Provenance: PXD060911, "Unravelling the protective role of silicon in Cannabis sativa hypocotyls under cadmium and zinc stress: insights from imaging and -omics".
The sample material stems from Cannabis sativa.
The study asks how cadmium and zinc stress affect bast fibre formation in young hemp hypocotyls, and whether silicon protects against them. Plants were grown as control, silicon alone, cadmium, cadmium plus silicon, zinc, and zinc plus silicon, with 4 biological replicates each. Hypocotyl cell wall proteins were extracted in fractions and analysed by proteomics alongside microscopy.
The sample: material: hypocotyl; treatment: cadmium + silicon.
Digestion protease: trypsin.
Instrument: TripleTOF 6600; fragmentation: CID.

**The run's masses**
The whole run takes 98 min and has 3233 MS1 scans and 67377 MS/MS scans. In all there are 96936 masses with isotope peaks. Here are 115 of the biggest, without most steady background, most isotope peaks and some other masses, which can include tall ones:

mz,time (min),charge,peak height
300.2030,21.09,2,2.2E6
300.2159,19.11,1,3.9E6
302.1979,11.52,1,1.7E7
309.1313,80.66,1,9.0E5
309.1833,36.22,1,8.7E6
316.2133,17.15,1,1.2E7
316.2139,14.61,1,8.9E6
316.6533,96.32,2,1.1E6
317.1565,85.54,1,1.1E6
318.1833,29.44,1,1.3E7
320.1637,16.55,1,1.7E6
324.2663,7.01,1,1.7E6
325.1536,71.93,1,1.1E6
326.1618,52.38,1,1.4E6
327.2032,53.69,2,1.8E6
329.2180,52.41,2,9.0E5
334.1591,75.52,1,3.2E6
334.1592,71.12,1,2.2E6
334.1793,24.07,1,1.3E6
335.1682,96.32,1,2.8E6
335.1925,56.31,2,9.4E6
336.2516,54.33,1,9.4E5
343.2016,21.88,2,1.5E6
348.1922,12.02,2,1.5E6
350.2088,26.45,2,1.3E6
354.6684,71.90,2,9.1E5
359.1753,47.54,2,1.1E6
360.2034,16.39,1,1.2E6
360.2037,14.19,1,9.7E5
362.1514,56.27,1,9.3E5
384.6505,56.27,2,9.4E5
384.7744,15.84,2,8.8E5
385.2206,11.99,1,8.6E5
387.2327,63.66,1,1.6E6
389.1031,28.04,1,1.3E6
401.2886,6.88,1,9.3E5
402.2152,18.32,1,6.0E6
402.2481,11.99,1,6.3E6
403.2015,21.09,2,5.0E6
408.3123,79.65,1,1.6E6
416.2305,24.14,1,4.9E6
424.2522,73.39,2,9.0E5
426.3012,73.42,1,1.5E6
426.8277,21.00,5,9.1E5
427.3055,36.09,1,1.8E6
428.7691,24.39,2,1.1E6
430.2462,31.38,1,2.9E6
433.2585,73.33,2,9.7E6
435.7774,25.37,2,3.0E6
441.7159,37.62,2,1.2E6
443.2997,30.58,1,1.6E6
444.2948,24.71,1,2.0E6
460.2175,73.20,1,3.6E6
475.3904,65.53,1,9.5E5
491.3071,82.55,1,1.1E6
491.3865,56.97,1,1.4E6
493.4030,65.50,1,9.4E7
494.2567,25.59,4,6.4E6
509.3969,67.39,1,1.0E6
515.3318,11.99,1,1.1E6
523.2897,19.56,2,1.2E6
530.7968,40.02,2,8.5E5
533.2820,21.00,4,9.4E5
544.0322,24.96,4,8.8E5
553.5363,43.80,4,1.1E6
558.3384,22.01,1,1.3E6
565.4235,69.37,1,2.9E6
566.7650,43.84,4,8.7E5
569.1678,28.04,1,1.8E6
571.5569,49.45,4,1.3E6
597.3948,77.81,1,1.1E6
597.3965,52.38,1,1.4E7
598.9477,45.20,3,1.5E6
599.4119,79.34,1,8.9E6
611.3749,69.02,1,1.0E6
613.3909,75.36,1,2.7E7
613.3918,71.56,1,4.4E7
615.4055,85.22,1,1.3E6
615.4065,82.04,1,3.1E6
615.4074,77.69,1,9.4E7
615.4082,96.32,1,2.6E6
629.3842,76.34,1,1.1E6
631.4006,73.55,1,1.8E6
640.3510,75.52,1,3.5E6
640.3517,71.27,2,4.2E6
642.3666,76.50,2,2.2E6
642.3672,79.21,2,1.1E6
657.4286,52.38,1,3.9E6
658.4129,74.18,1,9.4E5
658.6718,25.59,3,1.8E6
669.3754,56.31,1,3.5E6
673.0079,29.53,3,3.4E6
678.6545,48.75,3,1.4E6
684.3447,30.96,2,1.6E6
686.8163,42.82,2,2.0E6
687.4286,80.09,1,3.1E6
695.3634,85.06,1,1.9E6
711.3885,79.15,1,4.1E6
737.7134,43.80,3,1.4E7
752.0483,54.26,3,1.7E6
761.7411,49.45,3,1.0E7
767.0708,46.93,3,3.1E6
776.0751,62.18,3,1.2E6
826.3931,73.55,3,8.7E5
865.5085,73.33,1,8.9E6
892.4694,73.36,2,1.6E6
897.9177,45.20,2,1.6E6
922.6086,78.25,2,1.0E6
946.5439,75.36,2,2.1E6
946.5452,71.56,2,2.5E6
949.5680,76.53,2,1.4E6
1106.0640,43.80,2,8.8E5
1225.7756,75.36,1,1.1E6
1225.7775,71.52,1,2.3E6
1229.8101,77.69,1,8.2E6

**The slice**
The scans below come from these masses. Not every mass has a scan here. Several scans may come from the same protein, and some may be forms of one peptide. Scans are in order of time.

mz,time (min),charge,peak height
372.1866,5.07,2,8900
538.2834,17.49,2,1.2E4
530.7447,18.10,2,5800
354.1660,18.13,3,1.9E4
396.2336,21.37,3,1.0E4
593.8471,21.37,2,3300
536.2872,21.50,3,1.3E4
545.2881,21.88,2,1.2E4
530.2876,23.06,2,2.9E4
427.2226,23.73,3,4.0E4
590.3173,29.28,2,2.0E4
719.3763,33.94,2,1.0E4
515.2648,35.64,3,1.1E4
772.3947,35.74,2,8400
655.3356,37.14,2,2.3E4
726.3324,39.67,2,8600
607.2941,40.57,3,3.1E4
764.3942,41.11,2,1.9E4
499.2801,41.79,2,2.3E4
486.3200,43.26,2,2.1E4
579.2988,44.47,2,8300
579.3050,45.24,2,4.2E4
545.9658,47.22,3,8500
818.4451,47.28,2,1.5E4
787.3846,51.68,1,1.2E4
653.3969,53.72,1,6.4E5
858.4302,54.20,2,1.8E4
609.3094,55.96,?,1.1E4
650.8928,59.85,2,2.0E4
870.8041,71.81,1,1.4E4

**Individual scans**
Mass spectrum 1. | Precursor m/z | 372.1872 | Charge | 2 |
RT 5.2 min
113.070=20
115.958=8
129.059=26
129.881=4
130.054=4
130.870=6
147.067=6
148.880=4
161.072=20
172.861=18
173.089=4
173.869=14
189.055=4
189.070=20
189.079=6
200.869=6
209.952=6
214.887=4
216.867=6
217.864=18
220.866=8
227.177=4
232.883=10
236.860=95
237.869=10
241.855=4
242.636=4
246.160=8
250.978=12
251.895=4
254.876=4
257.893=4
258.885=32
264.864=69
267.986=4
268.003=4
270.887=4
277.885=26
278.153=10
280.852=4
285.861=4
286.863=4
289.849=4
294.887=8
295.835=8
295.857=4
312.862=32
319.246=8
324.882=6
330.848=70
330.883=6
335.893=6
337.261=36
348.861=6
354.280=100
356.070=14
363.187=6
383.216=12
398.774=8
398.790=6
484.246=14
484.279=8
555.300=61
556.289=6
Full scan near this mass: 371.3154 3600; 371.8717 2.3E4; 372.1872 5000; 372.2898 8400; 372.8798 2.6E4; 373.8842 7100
Peaks accounted for: y2 246.160, y3 383.216, y4 2+ 242.636, y5 555.300, y5 2+ 278.153, b2 189.070, a2 161.072
Peptide: GMATHAR
Chance of being right: 0.80
Lower-ranked matches: none
Source protein: Subtilisin-like protease (A0A803NS30), if the peptide is right

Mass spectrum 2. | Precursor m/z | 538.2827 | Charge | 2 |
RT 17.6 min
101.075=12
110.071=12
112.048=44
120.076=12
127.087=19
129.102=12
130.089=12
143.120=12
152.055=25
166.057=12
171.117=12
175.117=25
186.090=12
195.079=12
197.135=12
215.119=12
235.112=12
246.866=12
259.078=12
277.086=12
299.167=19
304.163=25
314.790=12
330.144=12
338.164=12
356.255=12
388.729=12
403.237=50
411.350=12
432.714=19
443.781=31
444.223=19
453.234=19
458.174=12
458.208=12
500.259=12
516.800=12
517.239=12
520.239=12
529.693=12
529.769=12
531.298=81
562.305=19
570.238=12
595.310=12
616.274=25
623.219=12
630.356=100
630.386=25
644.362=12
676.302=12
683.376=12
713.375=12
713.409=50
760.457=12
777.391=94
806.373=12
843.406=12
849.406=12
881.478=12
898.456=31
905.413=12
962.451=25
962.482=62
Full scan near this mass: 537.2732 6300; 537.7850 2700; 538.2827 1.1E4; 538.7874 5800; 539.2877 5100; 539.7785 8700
Peaks accounted for: y1 175.117, y2 304.163, y3 403.237, y4 531.298, y5 630.356, y6 777.391, y7 2+ 453.234, y8 962.482, b2 171.117, b3 299.167, y7-H2O 2+ 444.223, a2 143.120, parent-NH3 2+ 529.769
Peptide: IGQM(+15.99)VQVER
Chance of being right: 0.99
Lower-ranked matches: none
Source protein: beta-glucosidase (F8388_020589, A0A7J6EPH7)

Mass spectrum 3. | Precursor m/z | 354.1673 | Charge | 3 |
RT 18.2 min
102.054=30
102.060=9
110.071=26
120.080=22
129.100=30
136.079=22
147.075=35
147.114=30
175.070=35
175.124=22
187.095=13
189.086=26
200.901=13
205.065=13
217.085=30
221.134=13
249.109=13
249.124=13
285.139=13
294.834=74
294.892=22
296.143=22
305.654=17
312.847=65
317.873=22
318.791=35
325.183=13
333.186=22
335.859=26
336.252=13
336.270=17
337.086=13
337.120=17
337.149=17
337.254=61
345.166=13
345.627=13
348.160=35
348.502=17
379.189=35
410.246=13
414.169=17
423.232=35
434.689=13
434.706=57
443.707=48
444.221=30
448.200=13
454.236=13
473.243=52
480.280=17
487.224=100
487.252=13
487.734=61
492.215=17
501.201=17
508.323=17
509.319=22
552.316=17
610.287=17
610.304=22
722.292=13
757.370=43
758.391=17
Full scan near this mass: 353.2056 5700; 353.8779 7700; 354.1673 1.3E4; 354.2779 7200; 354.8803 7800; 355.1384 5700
Peaks accounted for: y1 147.114, y3 473.243, y4 610.304, y4 2+ 305.654, y5 757.370, y5 2+ 379.189, y6 2+ 443.707, y6 3+ 296.143, y7 2+ 487.224, b2 175.070, y6-H2O 2+ 434.706, a2 147.075, parent-H2O 3+ 348.160, FHY internal 448.200, H immonium 110.071, F immonium 120.080
Peptide: SSEFHYYK
Chance of being right: 0.99
Lower-ranked matches: none
Source protein: Bulb-type lectin domain-containing protein (G4B88_009940, A0A7J6DN98)

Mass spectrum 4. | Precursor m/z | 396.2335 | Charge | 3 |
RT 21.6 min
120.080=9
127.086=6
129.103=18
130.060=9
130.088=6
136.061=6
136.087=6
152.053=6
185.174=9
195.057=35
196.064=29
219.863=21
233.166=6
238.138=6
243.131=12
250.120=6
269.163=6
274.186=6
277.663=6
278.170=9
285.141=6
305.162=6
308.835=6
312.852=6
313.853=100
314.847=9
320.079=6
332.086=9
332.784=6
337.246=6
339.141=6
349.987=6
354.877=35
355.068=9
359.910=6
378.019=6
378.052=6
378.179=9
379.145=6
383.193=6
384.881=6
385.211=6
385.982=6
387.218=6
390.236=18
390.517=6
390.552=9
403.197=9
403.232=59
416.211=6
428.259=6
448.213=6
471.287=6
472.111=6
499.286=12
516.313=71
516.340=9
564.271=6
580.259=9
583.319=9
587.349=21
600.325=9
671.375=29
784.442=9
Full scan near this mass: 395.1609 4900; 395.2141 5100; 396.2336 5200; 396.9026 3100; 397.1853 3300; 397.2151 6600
Peaks accounted for: y2 274.186, y3 403.232, y4 516.313, y5 587.349, b4 428.259, b5 499.286, b6 600.325, b7 671.375, b8 784.442, b6-NH3 583.319, parent-NH3 3+ 390.552
Peptide: KIGEATALEVR
Chance of being right: 0.99
Lower-ranked matches: none
Source protein: beta-glucosidase (F8388_020589, A0A7J6EPH7)

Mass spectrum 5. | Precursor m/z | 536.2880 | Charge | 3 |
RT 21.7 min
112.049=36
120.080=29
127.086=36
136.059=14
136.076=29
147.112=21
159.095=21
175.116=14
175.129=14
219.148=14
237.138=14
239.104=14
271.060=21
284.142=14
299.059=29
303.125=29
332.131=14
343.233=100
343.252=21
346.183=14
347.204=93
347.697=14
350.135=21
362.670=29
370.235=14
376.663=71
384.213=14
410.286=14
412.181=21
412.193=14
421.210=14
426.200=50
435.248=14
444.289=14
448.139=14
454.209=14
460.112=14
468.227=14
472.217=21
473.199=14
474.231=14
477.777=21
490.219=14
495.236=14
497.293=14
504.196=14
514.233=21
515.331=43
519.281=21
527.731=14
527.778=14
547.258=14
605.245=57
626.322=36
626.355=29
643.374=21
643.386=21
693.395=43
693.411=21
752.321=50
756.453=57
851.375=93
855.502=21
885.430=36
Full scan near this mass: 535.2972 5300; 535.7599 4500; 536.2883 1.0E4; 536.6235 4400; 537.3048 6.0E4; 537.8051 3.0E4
Peaks accounted for: y1 147.112, y3 343.233, y4 444.289, y6 643.374, y7 756.453, b4 490.219, b5 605.245, b5 2+ 303.125, b6 752.321, b6 2+ 376.663, b7 851.375, b7 2+ 426.200, y6-NH3 626.355, b8-NH3 2+ 474.231, HNHD internal 504.196, F immonium 120.080
Peptide: THNHDFVIQATPVK
Chance of being right: 0.99
Lower-ranked matches: none
Source protein: Laccase (LOC115706969, A0A803NU65)

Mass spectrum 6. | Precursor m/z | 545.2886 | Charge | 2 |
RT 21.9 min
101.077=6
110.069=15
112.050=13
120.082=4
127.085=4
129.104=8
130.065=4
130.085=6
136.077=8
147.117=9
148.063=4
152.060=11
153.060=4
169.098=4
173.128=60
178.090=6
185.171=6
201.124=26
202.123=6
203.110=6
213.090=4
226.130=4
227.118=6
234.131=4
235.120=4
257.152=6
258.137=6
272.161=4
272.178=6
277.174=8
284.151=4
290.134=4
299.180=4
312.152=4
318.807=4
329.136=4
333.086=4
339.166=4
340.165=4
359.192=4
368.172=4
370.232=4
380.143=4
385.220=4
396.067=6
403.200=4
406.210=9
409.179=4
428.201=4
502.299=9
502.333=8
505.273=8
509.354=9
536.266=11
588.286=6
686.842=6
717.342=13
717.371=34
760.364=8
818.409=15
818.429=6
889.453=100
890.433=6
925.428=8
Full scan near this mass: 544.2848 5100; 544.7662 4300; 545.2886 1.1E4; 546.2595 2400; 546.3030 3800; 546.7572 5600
Peaks accounted for: y3 406.210, y4 505.273, y6 717.371, y7 818.409, y8 889.453, b2 201.124, b3 272.161, y1-H2O 129.104, y1-NH3 130.085, b9-H2O 925.428, a2 173.128, PD internal 213.090
Peptide: TVATPDVMQK
Chance of being right: 0.75
Lower-ranked matches: none
Source protein: beta-glucosidase (F8388_020589, A0A7J6EPH7), if the peptide is right

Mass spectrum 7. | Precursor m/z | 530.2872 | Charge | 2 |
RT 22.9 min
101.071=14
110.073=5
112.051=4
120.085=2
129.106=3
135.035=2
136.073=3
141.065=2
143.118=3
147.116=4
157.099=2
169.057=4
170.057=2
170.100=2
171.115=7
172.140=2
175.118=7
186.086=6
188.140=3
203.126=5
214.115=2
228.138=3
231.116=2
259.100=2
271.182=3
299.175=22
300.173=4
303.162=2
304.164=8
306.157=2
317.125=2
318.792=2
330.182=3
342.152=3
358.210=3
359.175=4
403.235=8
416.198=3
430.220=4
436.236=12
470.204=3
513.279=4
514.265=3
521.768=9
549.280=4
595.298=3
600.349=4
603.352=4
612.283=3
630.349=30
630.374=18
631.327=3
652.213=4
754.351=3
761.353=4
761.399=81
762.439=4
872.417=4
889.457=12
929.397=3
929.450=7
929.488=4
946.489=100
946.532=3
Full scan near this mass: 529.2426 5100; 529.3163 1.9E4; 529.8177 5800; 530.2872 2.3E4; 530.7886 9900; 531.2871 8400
Compared with scan 2, this peptide measures about 15.99 Da lighter. Shared peaks include scan 2's b2, b3, y1, y2, y3 and y5. Shifted by that mass: that scan's y6 to 761.399, y8 to 946.489.
Peaks accounted for: y1 175.118, y2 304.164, y3 403.235, y5 630.349, y6 761.399, y7 889.457, y8 946.489, b2 171.115, b3 299.175, b4 430.220, y4-H2O 513.279, y4-NH3 514.265, y7-NH3 872.417, y7-H2O 2+ 436.236, y8-NH3 929.450, a2 143.118, a3 271.182, parent-NH3 2+ 521.768, VQ internal 228.138, GQMV internal 416.198, Q immonium 101.071
Peptide: IGQMVQVER
Chance of being right: 0.99
Lower-ranked matches: none
Source protein: beta-glucosidase (F8388_020589, A0A7J6EPH7)

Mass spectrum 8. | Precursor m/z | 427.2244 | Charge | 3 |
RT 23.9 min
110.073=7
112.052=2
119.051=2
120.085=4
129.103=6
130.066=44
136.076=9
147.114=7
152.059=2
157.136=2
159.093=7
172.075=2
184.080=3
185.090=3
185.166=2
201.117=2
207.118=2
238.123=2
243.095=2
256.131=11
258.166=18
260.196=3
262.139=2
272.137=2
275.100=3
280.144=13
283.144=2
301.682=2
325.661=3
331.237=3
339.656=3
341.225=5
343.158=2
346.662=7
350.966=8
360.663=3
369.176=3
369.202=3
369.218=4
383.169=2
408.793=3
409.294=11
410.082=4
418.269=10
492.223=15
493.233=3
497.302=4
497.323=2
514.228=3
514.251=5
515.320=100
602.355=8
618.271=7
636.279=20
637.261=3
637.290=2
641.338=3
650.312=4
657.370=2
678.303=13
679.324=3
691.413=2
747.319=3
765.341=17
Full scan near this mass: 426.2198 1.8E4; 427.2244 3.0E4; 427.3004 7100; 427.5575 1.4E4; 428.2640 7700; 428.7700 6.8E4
Peaks accounted for: y1 147.114, y2 260.196, y3 331.237, y4 418.269, y5 515.320, y5 2+ 258.166, y6 602.355, y6 2+ 301.682, b3 280.144, b5 492.223, b6 678.303, b6 2+ 339.656, b7 765.341, b7 2+ 383.169, y1-H2O 129.103, b7-H2O 747.319, a6 650.312, PSA-H2O internal 238.123, PSA internal 256.131, PSAI internal 369.218, H immonium 110.073, W immonium 159.093
Peptide: AAHPDWSPSAIK
Chance of being right: 0.99
Lower-ranked matches: none
Source protein: Subtilisin-like protease (A0A803NS30)

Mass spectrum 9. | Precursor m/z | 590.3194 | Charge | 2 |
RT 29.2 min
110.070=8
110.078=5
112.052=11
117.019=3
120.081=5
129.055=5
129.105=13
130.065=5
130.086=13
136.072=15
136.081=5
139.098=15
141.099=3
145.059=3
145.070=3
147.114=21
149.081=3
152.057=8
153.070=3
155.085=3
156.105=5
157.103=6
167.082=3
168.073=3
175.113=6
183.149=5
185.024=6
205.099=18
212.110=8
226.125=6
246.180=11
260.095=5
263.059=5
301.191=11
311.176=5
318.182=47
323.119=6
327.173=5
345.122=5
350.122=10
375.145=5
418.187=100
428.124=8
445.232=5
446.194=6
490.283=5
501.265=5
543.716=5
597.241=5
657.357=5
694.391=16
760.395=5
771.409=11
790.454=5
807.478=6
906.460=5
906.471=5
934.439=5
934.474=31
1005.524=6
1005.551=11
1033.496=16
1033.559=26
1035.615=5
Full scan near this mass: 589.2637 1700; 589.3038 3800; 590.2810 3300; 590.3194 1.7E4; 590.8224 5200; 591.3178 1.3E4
Peaks accounted for: y1 147.114, y2 246.180, y5 694.391, y6 807.478, b2 145.059, b3 260.095, b7 771.409, b8 934.474, b9 1033.559, y1-H2O 129.105, y1-NH3 130.086, y6-NH3 790.454, a8 906.471
Peptide: SGDLIREYVK
Chance of being right: 0.90
Lower-ranked matches: none
Source protein: Subtilisin-like protease (A0A803NS30)

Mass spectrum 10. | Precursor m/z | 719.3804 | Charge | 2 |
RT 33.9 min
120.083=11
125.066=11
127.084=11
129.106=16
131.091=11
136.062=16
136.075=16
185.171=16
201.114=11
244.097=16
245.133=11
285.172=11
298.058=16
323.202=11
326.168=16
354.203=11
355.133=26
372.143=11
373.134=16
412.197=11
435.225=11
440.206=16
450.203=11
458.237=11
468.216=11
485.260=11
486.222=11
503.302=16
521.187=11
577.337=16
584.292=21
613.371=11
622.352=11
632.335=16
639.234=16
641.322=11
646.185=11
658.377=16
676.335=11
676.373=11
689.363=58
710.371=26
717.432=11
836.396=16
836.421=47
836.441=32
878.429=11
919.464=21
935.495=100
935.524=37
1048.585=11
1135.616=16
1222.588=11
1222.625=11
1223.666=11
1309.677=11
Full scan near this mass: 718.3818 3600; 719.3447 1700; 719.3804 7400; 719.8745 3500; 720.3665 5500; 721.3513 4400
Peaks accounted for: y5 503.302, y6 632.335, y7 689.363, y8 836.421, y9 935.495, y10 1048.585, y11 1135.616, y12 1222.625, y13 1309.677, b4-NH3 373.134, b5-NH3 486.222, parent-H2O 2+ 710.371, F immonium 120.083
Peptide: QSSSIVFGEAAVSR
Chance of being right: 0.99
Lower-ranked matches: none
Source protein: Peptidase A1 domain-containing protein (A0A803NV94)

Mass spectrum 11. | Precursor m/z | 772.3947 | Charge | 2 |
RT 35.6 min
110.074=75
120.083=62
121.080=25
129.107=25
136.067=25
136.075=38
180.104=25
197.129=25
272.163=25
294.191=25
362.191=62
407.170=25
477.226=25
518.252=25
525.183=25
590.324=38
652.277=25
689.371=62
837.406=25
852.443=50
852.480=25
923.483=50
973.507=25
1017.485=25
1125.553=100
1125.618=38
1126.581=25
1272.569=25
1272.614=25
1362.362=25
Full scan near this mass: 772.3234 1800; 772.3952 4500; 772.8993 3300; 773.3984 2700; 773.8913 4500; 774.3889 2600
Peaks accounted for: y4 477.226, y5 590.324, y6 689.371, y7 852.443, y8 923.483, y11 1272.614, b3 272.163, Y immonium 136.075
Peptide: SALM(+15.99)TTAYVIDNTK
Chance of being right: 0.90
Lower-ranked matches: none
Source protein: Subtilisin-like protease (A0A803NS30)

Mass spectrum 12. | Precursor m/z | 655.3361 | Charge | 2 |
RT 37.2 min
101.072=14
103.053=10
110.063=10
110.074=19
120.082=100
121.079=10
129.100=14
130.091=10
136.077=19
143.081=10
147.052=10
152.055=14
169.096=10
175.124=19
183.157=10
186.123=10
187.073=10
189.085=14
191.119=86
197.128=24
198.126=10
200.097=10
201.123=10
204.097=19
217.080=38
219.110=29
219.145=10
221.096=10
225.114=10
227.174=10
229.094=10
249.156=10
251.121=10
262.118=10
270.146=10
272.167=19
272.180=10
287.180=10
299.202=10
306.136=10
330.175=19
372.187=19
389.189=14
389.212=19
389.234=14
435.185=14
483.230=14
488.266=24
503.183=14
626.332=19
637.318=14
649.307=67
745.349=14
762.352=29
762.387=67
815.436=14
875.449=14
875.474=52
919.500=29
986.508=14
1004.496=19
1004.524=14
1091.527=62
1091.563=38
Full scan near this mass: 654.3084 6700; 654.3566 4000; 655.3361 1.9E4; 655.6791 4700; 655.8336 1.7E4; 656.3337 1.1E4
Peaks accounted for: y3 389.212, y5 649.307, y6 762.387, y7 875.474, y8 1004.496, y9 1091.527, b2 219.110, b4 435.185, y1-H2O 129.100, y3-NH3 372.187, y6-NH3 745.349, y8-H2O 986.508, a2 191.119, SE-CO internal 189.085, SE internal 217.080, IL internal 227.174, F immonium 120.082
Peptide: AFSEILMENQK
Chance of being right: 0.95
Lower-ranked matches: none
Source protein: Ferredoxin-like protein (A0A803NFR8)

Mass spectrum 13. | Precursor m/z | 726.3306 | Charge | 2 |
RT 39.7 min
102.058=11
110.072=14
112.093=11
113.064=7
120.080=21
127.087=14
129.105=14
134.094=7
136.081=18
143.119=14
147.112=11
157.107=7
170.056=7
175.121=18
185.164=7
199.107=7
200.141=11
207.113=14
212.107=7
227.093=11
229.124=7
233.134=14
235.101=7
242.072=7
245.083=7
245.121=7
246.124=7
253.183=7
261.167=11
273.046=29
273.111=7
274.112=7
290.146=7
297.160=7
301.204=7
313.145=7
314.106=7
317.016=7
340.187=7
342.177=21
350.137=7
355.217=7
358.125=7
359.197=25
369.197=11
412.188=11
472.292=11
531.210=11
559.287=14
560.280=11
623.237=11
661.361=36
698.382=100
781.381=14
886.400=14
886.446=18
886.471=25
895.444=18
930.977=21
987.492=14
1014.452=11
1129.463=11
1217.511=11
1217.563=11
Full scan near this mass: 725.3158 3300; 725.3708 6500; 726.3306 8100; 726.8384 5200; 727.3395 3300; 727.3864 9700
Peaks accounted for: y1 175.121, y3 359.197, y4 472.292, y6 698.382, y8 886.446, y9 987.492, y11 1217.563, b3 350.137, b6 623.237, y2-NH3 245.121, y3-NH3 342.177, a2 207.113, PEI internal 340.187, F immonium 120.080
Peptide: SFDDTGMPEIPSR
Chance of being right: 0.99
Lower-ranked matches: none
Source protein: Subtilisin-like protease (A0A803NS30)

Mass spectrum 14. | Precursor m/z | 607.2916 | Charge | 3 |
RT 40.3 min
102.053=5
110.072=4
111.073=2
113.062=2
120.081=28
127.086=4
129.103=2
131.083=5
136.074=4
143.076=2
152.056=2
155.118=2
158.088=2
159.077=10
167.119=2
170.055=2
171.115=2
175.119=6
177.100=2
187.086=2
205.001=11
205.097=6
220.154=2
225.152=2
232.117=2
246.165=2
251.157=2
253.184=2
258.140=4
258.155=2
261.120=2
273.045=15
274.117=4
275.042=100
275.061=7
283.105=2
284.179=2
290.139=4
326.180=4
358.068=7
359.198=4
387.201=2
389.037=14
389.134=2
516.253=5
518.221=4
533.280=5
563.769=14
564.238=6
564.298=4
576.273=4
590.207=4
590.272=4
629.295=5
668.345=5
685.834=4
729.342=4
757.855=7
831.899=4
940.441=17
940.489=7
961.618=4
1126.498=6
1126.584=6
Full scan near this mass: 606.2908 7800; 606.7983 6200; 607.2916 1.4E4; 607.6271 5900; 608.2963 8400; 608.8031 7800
Peaks accounted for: y1 175.119, y5 668.345, y8 940.441, y9 2+ 563.769, y10 2+ 629.295, y11 2+ 685.834, y12 2+ 729.342, y13 2+ 757.855, b2 159.077, a2 131.083, E immonium 102.053, H immonium 110.072, F immonium 120.081
Peptide: SAFGSIMWSNAEHQVR
Chance of being right: 0.99
Lower-ranked matches: none
Source protein: Subtilisin-like protease (A0A803NS30)

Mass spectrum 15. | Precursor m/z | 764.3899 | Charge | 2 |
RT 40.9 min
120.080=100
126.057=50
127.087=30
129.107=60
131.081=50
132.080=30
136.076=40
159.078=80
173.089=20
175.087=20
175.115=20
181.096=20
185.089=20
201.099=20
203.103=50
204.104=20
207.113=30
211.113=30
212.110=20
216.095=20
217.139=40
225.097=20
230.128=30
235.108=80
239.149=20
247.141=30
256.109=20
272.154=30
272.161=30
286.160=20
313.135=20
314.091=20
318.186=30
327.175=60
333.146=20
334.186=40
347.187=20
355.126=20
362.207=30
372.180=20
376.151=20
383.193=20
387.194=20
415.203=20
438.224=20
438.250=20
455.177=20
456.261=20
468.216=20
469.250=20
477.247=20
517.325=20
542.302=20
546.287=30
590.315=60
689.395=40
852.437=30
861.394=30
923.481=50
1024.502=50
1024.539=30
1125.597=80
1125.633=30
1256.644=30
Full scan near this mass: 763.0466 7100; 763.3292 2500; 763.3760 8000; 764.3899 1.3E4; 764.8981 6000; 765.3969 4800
Relative to scan 11, the neutral mass is about 16.01 Da lighter. The peaks in common include that scan's b3, y5, y7 and y8.
Peaks accounted for: y3 362.207, y5 590.315, y6 689.395, y7 852.437, y8 923.481, y9 1024.539, y10 1125.597, y11 1256.644, b2 159.078, b3 272.161, a2 131.081, Y immonium 136.076
Peptide: SALMTTAYVIDNTK
Chance of being right: 0.99
Lower-ranked matches: none
Source protein: Subtilisin-like protease (A0A803NS30)

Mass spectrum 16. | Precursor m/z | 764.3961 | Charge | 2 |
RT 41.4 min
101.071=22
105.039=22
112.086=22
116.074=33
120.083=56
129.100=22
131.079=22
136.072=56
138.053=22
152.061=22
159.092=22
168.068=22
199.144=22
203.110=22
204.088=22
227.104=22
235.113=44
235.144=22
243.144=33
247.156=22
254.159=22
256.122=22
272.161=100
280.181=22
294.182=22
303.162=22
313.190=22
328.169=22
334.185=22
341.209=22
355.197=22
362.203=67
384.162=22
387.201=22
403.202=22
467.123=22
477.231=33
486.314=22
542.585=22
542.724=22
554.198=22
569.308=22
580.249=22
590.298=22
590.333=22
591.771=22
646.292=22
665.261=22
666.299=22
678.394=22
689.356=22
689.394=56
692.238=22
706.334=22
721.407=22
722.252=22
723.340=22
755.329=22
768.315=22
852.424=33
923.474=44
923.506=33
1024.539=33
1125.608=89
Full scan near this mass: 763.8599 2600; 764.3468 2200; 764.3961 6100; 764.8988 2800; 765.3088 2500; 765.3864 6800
Same precursor as scan 15. Shared peaks include that scan's b3, y3, y6, y8 and y9.
Peaks accounted for: y3 362.203, y4 477.231, y6 689.394, y8 923.474, y9 1024.539, b3 272.161, b4 403.202, a2 131.079
Peptide: SALMTTAYVIDNTK
Chance of being right: 0.98
Lower-ranked matches: none
Source protein: Subtilisin-like protease (A0A803NS30)

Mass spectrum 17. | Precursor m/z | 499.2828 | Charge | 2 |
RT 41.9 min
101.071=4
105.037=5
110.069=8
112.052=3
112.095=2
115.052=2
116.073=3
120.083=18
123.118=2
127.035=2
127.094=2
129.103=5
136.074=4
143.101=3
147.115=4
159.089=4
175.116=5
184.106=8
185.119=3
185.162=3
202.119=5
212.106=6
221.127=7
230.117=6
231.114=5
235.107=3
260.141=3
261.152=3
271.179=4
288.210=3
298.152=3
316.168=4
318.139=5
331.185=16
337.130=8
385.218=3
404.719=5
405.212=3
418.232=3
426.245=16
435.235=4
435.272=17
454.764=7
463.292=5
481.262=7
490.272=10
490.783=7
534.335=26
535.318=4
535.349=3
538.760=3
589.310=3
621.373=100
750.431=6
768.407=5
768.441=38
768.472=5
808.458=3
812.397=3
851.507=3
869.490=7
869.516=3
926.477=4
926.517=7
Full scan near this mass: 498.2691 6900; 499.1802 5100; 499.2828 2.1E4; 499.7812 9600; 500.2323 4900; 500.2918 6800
Peaks accounted for: y1 175.116, y3 435.272, y4 534.335, y5 621.373, y6 768.441, y7 869.490, y8 926.517, b3 230.117, y2-NH3 271.179, y6-H2O 750.431, y7-H2O 2+ 426.245, b3-H2O 212.106, a2 101.071, a3 202.119, parent-H2O 2+ 490.272, FS internal 235.107, F immonium 120.083
Peptide: AGTFSVFIR
Chance of being right: 0.99
Lower-ranked matches: none
Source protein: FACT complex subunit (G4B88_005284, A0A7J6HB75)

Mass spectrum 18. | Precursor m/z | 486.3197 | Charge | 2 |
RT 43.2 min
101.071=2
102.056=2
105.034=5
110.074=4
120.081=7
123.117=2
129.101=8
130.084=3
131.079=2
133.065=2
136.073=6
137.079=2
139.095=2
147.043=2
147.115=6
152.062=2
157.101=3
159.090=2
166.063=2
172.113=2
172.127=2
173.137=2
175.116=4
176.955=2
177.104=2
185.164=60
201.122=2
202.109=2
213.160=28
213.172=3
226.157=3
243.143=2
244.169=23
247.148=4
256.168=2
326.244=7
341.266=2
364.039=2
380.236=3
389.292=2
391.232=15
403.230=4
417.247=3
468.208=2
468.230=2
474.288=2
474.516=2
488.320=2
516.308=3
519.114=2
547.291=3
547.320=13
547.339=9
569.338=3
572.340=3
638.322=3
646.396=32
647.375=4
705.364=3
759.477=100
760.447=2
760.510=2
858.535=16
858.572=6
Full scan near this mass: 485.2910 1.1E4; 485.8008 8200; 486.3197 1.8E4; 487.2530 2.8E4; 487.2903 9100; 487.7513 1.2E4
Peaks accounted for: y1 147.115, y2 244.169, y3 391.232, y5 547.320, y6 646.396, y7 759.477, y7 2+ 380.236, y8 858.535, b2 213.160, b3 326.244, y1-H2O 129.101, y1-NH3 130.084, y2-H2O 226.157, a2 185.164, VGV internal 256.168, F immonium 120.081
Peptide: IVIVGVFPK
Chance of being right: 0.99
Lower-ranked matches: none
Source protein: Protein disulfide-isomerase (G4B88_003475, A0A7J6GU43)

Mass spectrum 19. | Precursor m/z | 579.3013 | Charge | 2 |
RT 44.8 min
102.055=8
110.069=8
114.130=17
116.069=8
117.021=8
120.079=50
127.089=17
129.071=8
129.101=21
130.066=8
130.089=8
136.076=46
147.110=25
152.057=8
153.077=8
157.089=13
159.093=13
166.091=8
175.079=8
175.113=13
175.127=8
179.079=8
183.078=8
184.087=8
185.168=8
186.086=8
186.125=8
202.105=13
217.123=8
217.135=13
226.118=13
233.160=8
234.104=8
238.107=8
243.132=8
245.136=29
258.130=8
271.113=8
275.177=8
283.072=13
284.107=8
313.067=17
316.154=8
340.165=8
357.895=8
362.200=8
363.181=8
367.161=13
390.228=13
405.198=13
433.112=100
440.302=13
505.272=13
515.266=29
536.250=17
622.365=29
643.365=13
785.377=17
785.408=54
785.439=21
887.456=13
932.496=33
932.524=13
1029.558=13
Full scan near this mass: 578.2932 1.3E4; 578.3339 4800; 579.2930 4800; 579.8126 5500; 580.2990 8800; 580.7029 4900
Peaks accounted for: y3 275.177, y4 362.200, y6 622.365, y7 785.408, y8 932.496, y9 1029.558, y9 2+ 515.266, b3 226.118, b5 536.250, y1-H2O 129.101, y1-NH3 130.089, F immonium 120.079, Y immonium 136.076
Peptide: AGPFYFISGAK
Chance of being right: 0.90
Lower-ranked matches: none
Source protein: Phytocyanin domain-containing protein (F8388_019363, A0A7J6FR32)

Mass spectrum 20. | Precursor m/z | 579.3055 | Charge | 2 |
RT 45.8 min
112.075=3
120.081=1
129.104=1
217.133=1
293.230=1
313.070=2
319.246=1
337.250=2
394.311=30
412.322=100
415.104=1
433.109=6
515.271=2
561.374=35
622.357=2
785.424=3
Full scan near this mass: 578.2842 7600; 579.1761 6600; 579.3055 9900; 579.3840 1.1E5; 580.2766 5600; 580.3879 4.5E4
Same precursor as scan 19. Recurring here: scan 19's y6, y7 and y9 2+.
Peaks accounted for: y6 622.357, y7 785.424, y9 2+ 515.271, y1-H2O 129.104, F immonium 120.081
Peptide: AGPFYFISGAK
Chance of being right: 0.90
Lower-ranked matches: none
Source protein: Phytocyanin domain-containing protein (F8388_019363, A0A7J6FR32)

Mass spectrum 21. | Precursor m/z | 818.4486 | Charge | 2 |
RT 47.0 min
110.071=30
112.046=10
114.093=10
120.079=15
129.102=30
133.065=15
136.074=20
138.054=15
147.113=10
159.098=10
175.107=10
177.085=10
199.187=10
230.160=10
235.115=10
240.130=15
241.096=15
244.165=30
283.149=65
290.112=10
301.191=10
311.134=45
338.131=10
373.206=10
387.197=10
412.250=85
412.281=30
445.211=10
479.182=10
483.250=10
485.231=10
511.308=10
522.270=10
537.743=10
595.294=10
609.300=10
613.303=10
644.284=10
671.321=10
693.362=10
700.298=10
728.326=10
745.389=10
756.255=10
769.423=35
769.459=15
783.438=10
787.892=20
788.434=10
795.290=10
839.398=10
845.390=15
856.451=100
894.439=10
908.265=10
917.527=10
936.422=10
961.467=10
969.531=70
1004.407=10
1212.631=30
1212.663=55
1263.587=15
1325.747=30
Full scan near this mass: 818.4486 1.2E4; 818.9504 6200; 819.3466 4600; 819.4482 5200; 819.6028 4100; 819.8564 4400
Peaks accounted for: y1 147.113, y2 244.165, y4 412.250, y9 769.423, y10 856.451, y11 969.531, y14 1212.663, y15 1325.747, b2 311.134, y1-H2O 129.102, a2 283.149, F immonium 120.079, Y immonium 136.074
Peptide: YFIGSVLSGGGSVPAPK
Chance of being right: 0.99
Lower-ranked matches: none
Source protein: beta-glucosidase (F8388_020589, A0A7J6EPH7)

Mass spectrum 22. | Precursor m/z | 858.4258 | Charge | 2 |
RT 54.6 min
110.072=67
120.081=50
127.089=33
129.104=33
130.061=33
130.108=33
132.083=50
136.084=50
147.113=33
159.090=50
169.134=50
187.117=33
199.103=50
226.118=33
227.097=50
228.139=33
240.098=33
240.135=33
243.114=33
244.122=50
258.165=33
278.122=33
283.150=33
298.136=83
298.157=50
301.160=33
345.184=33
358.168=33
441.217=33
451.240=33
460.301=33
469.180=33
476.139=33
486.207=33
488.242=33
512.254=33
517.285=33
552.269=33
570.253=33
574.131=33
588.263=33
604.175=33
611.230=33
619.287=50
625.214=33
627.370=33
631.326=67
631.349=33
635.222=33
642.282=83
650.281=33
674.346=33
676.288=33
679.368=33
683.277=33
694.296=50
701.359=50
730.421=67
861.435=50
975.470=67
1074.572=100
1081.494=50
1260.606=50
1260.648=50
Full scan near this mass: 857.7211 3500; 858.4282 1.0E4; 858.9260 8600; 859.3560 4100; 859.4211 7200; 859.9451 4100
Peaks accounted for: y1 147.113, y5 631.349, y6 730.421, y7 861.435, y8 2+ 488.242, y9 1074.572, y10 1260.648, b6 642.282, y1-H2O 129.104, W immonium 159.090
Peptide: ASPEAWVNMVNEIQK
Chance of being right: 0.98
Lower-ranked matches: none
Source protein: beta-glucosidase (F8388_020589, A0A7J6EPH7)

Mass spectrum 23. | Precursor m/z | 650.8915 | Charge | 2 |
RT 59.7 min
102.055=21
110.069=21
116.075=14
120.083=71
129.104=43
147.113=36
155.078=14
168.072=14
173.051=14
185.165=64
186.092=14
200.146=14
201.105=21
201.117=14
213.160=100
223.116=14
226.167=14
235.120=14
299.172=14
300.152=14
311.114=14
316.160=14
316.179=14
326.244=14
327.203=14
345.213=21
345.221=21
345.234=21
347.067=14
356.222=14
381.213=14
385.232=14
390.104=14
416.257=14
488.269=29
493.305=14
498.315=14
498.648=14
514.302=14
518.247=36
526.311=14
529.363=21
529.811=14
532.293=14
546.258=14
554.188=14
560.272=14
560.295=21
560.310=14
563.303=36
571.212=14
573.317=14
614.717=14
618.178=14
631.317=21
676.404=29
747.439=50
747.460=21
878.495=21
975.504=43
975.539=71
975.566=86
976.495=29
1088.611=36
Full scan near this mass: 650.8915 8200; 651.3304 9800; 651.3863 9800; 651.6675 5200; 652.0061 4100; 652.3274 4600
Peaks accounted for: y1 147.113, y3 345.213, y4 416.257, y6 676.404, y7 747.439, y8 878.495, y9 975.539, y9 2+ 488.269, y10 1088.611, b2 213.160, b3 326.244, y1-H2O 129.104, y3-H2O 327.203, a2 185.165, PMAIF internal 560.295, F immonium 120.083
Peptide: VLLPMAIFAPTK
Chance of being right: 0.99
Lower-ranked matches: none
Source protein: FACT complex subunit (G4B88_005284, A0A7J6HB75)

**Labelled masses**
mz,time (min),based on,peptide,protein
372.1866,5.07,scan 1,GMATHAR (uncertain),"Subtilisin-like protease (A0A803NS30), if the peptide is right"
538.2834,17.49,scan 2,IGQM(+15.99)VQVER,beta-glucosidase (A0A7J6EPH7)
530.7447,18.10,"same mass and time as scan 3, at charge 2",SSEFHYYK,Bulb-type lectin domain-containing protein (A0A7J6DN98)
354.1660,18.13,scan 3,SSEFHYYK,Bulb-type lectin domain-containing protein (A0A7J6DN98)
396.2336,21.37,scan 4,KIGEATALEVR,beta-glucosidase (A0A7J6EPH7)
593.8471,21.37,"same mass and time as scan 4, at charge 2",KIGEATALEVR,beta-glucosidase (A0A7J6EPH7)
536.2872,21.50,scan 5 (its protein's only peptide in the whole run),THNHDFVIQATPVK,Laccase (A0A803NU65) (rests on one peptide)
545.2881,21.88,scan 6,TVATPDVMQK (uncertain),"beta-glucosidase (A0A7J6EPH7), if the peptide is right"
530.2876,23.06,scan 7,IGQMVQVER,beta-glucosidase (A0A7J6EPH7)
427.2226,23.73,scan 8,AAHPDWSPSAIK,Subtilisin-like protease (A0A803NS30)
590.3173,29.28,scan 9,SGDLIREYVK,Subtilisin-like protease (A0A803NS30)
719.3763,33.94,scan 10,QSSSIVFGEAAVSR,Peptidase A1 domain-containing protein (A0A803NV94)
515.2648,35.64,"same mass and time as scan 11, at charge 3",SALM(+15.99)TTAYVIDNTK,Subtilisin-like protease (A0A803NS30)
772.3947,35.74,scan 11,SALM(+15.99)TTAYVIDNTK,Subtilisin-like protease (A0A803NS30)
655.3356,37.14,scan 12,AFSEILMENQK,Ferredoxin-like protein (A0A803NFR8)
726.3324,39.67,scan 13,SFDDTGMPEIPSR,Subtilisin-like protease (A0A803NS30)
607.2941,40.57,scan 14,SAFGSIMWSNAEHQVR,Subtilisin-like protease (A0A803NS30)
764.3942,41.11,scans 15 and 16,SALMTTAYVIDNTK,Subtilisin-like protease (A0A803NS30)
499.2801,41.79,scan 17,AGTFSVFIR,FACT complex subunit (A0A7J6HB75)
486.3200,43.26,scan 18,IVIVGVFPK,Protein disulfide-isomerase (A0A7J6GU43)
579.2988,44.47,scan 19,AGPFYFISGAK,Phytocyanin domain-containing protein (A0A7J6FR32)
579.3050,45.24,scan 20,AGPFYFISGAK,Phytocyanin domain-containing protein (A0A7J6FR32)
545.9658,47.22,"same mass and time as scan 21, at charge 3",YFIGSVLSGGGSVPAPK,beta-glucosidase (A0A7J6EPH7)
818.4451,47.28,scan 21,YFIGSVLSGGGSVPAPK,beta-glucosidase (A0A7J6EPH7)
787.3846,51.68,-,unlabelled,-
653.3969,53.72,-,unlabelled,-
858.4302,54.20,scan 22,ASPEAWVNMVNEIQK,beta-glucosidase (A0A7J6EPH7)
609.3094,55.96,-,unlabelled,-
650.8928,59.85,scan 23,VLLPMAIFAPTK,FACT complex subunit (A0A7J6HB75)
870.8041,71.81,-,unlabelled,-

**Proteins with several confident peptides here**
- Scans 2, 4, 7, 21 and 22: 4 peptides of beta-glucosidase (F8388_020589, A0A7J6EPH7). These scans cover residues 51-59, 70-101 and 159-169 of its 636 residues. Scan 6 may belong here too.
- Scans 8, 9, 11, 13, 14, 15 and 16: 5 peptides of Subtilisin-like protease (A0A803NS30). These scans cover residues 147-159, 452-461, 556-581 and 734-749 of its 759 residues. Scan 1 may belong here too.
- Scans 17 and 23: 2 peptides of FACT complex subunit (G4B88_005284, A0A7J6HB75). These scans cover residues 388-396 and 518-529 of its 3155 residues.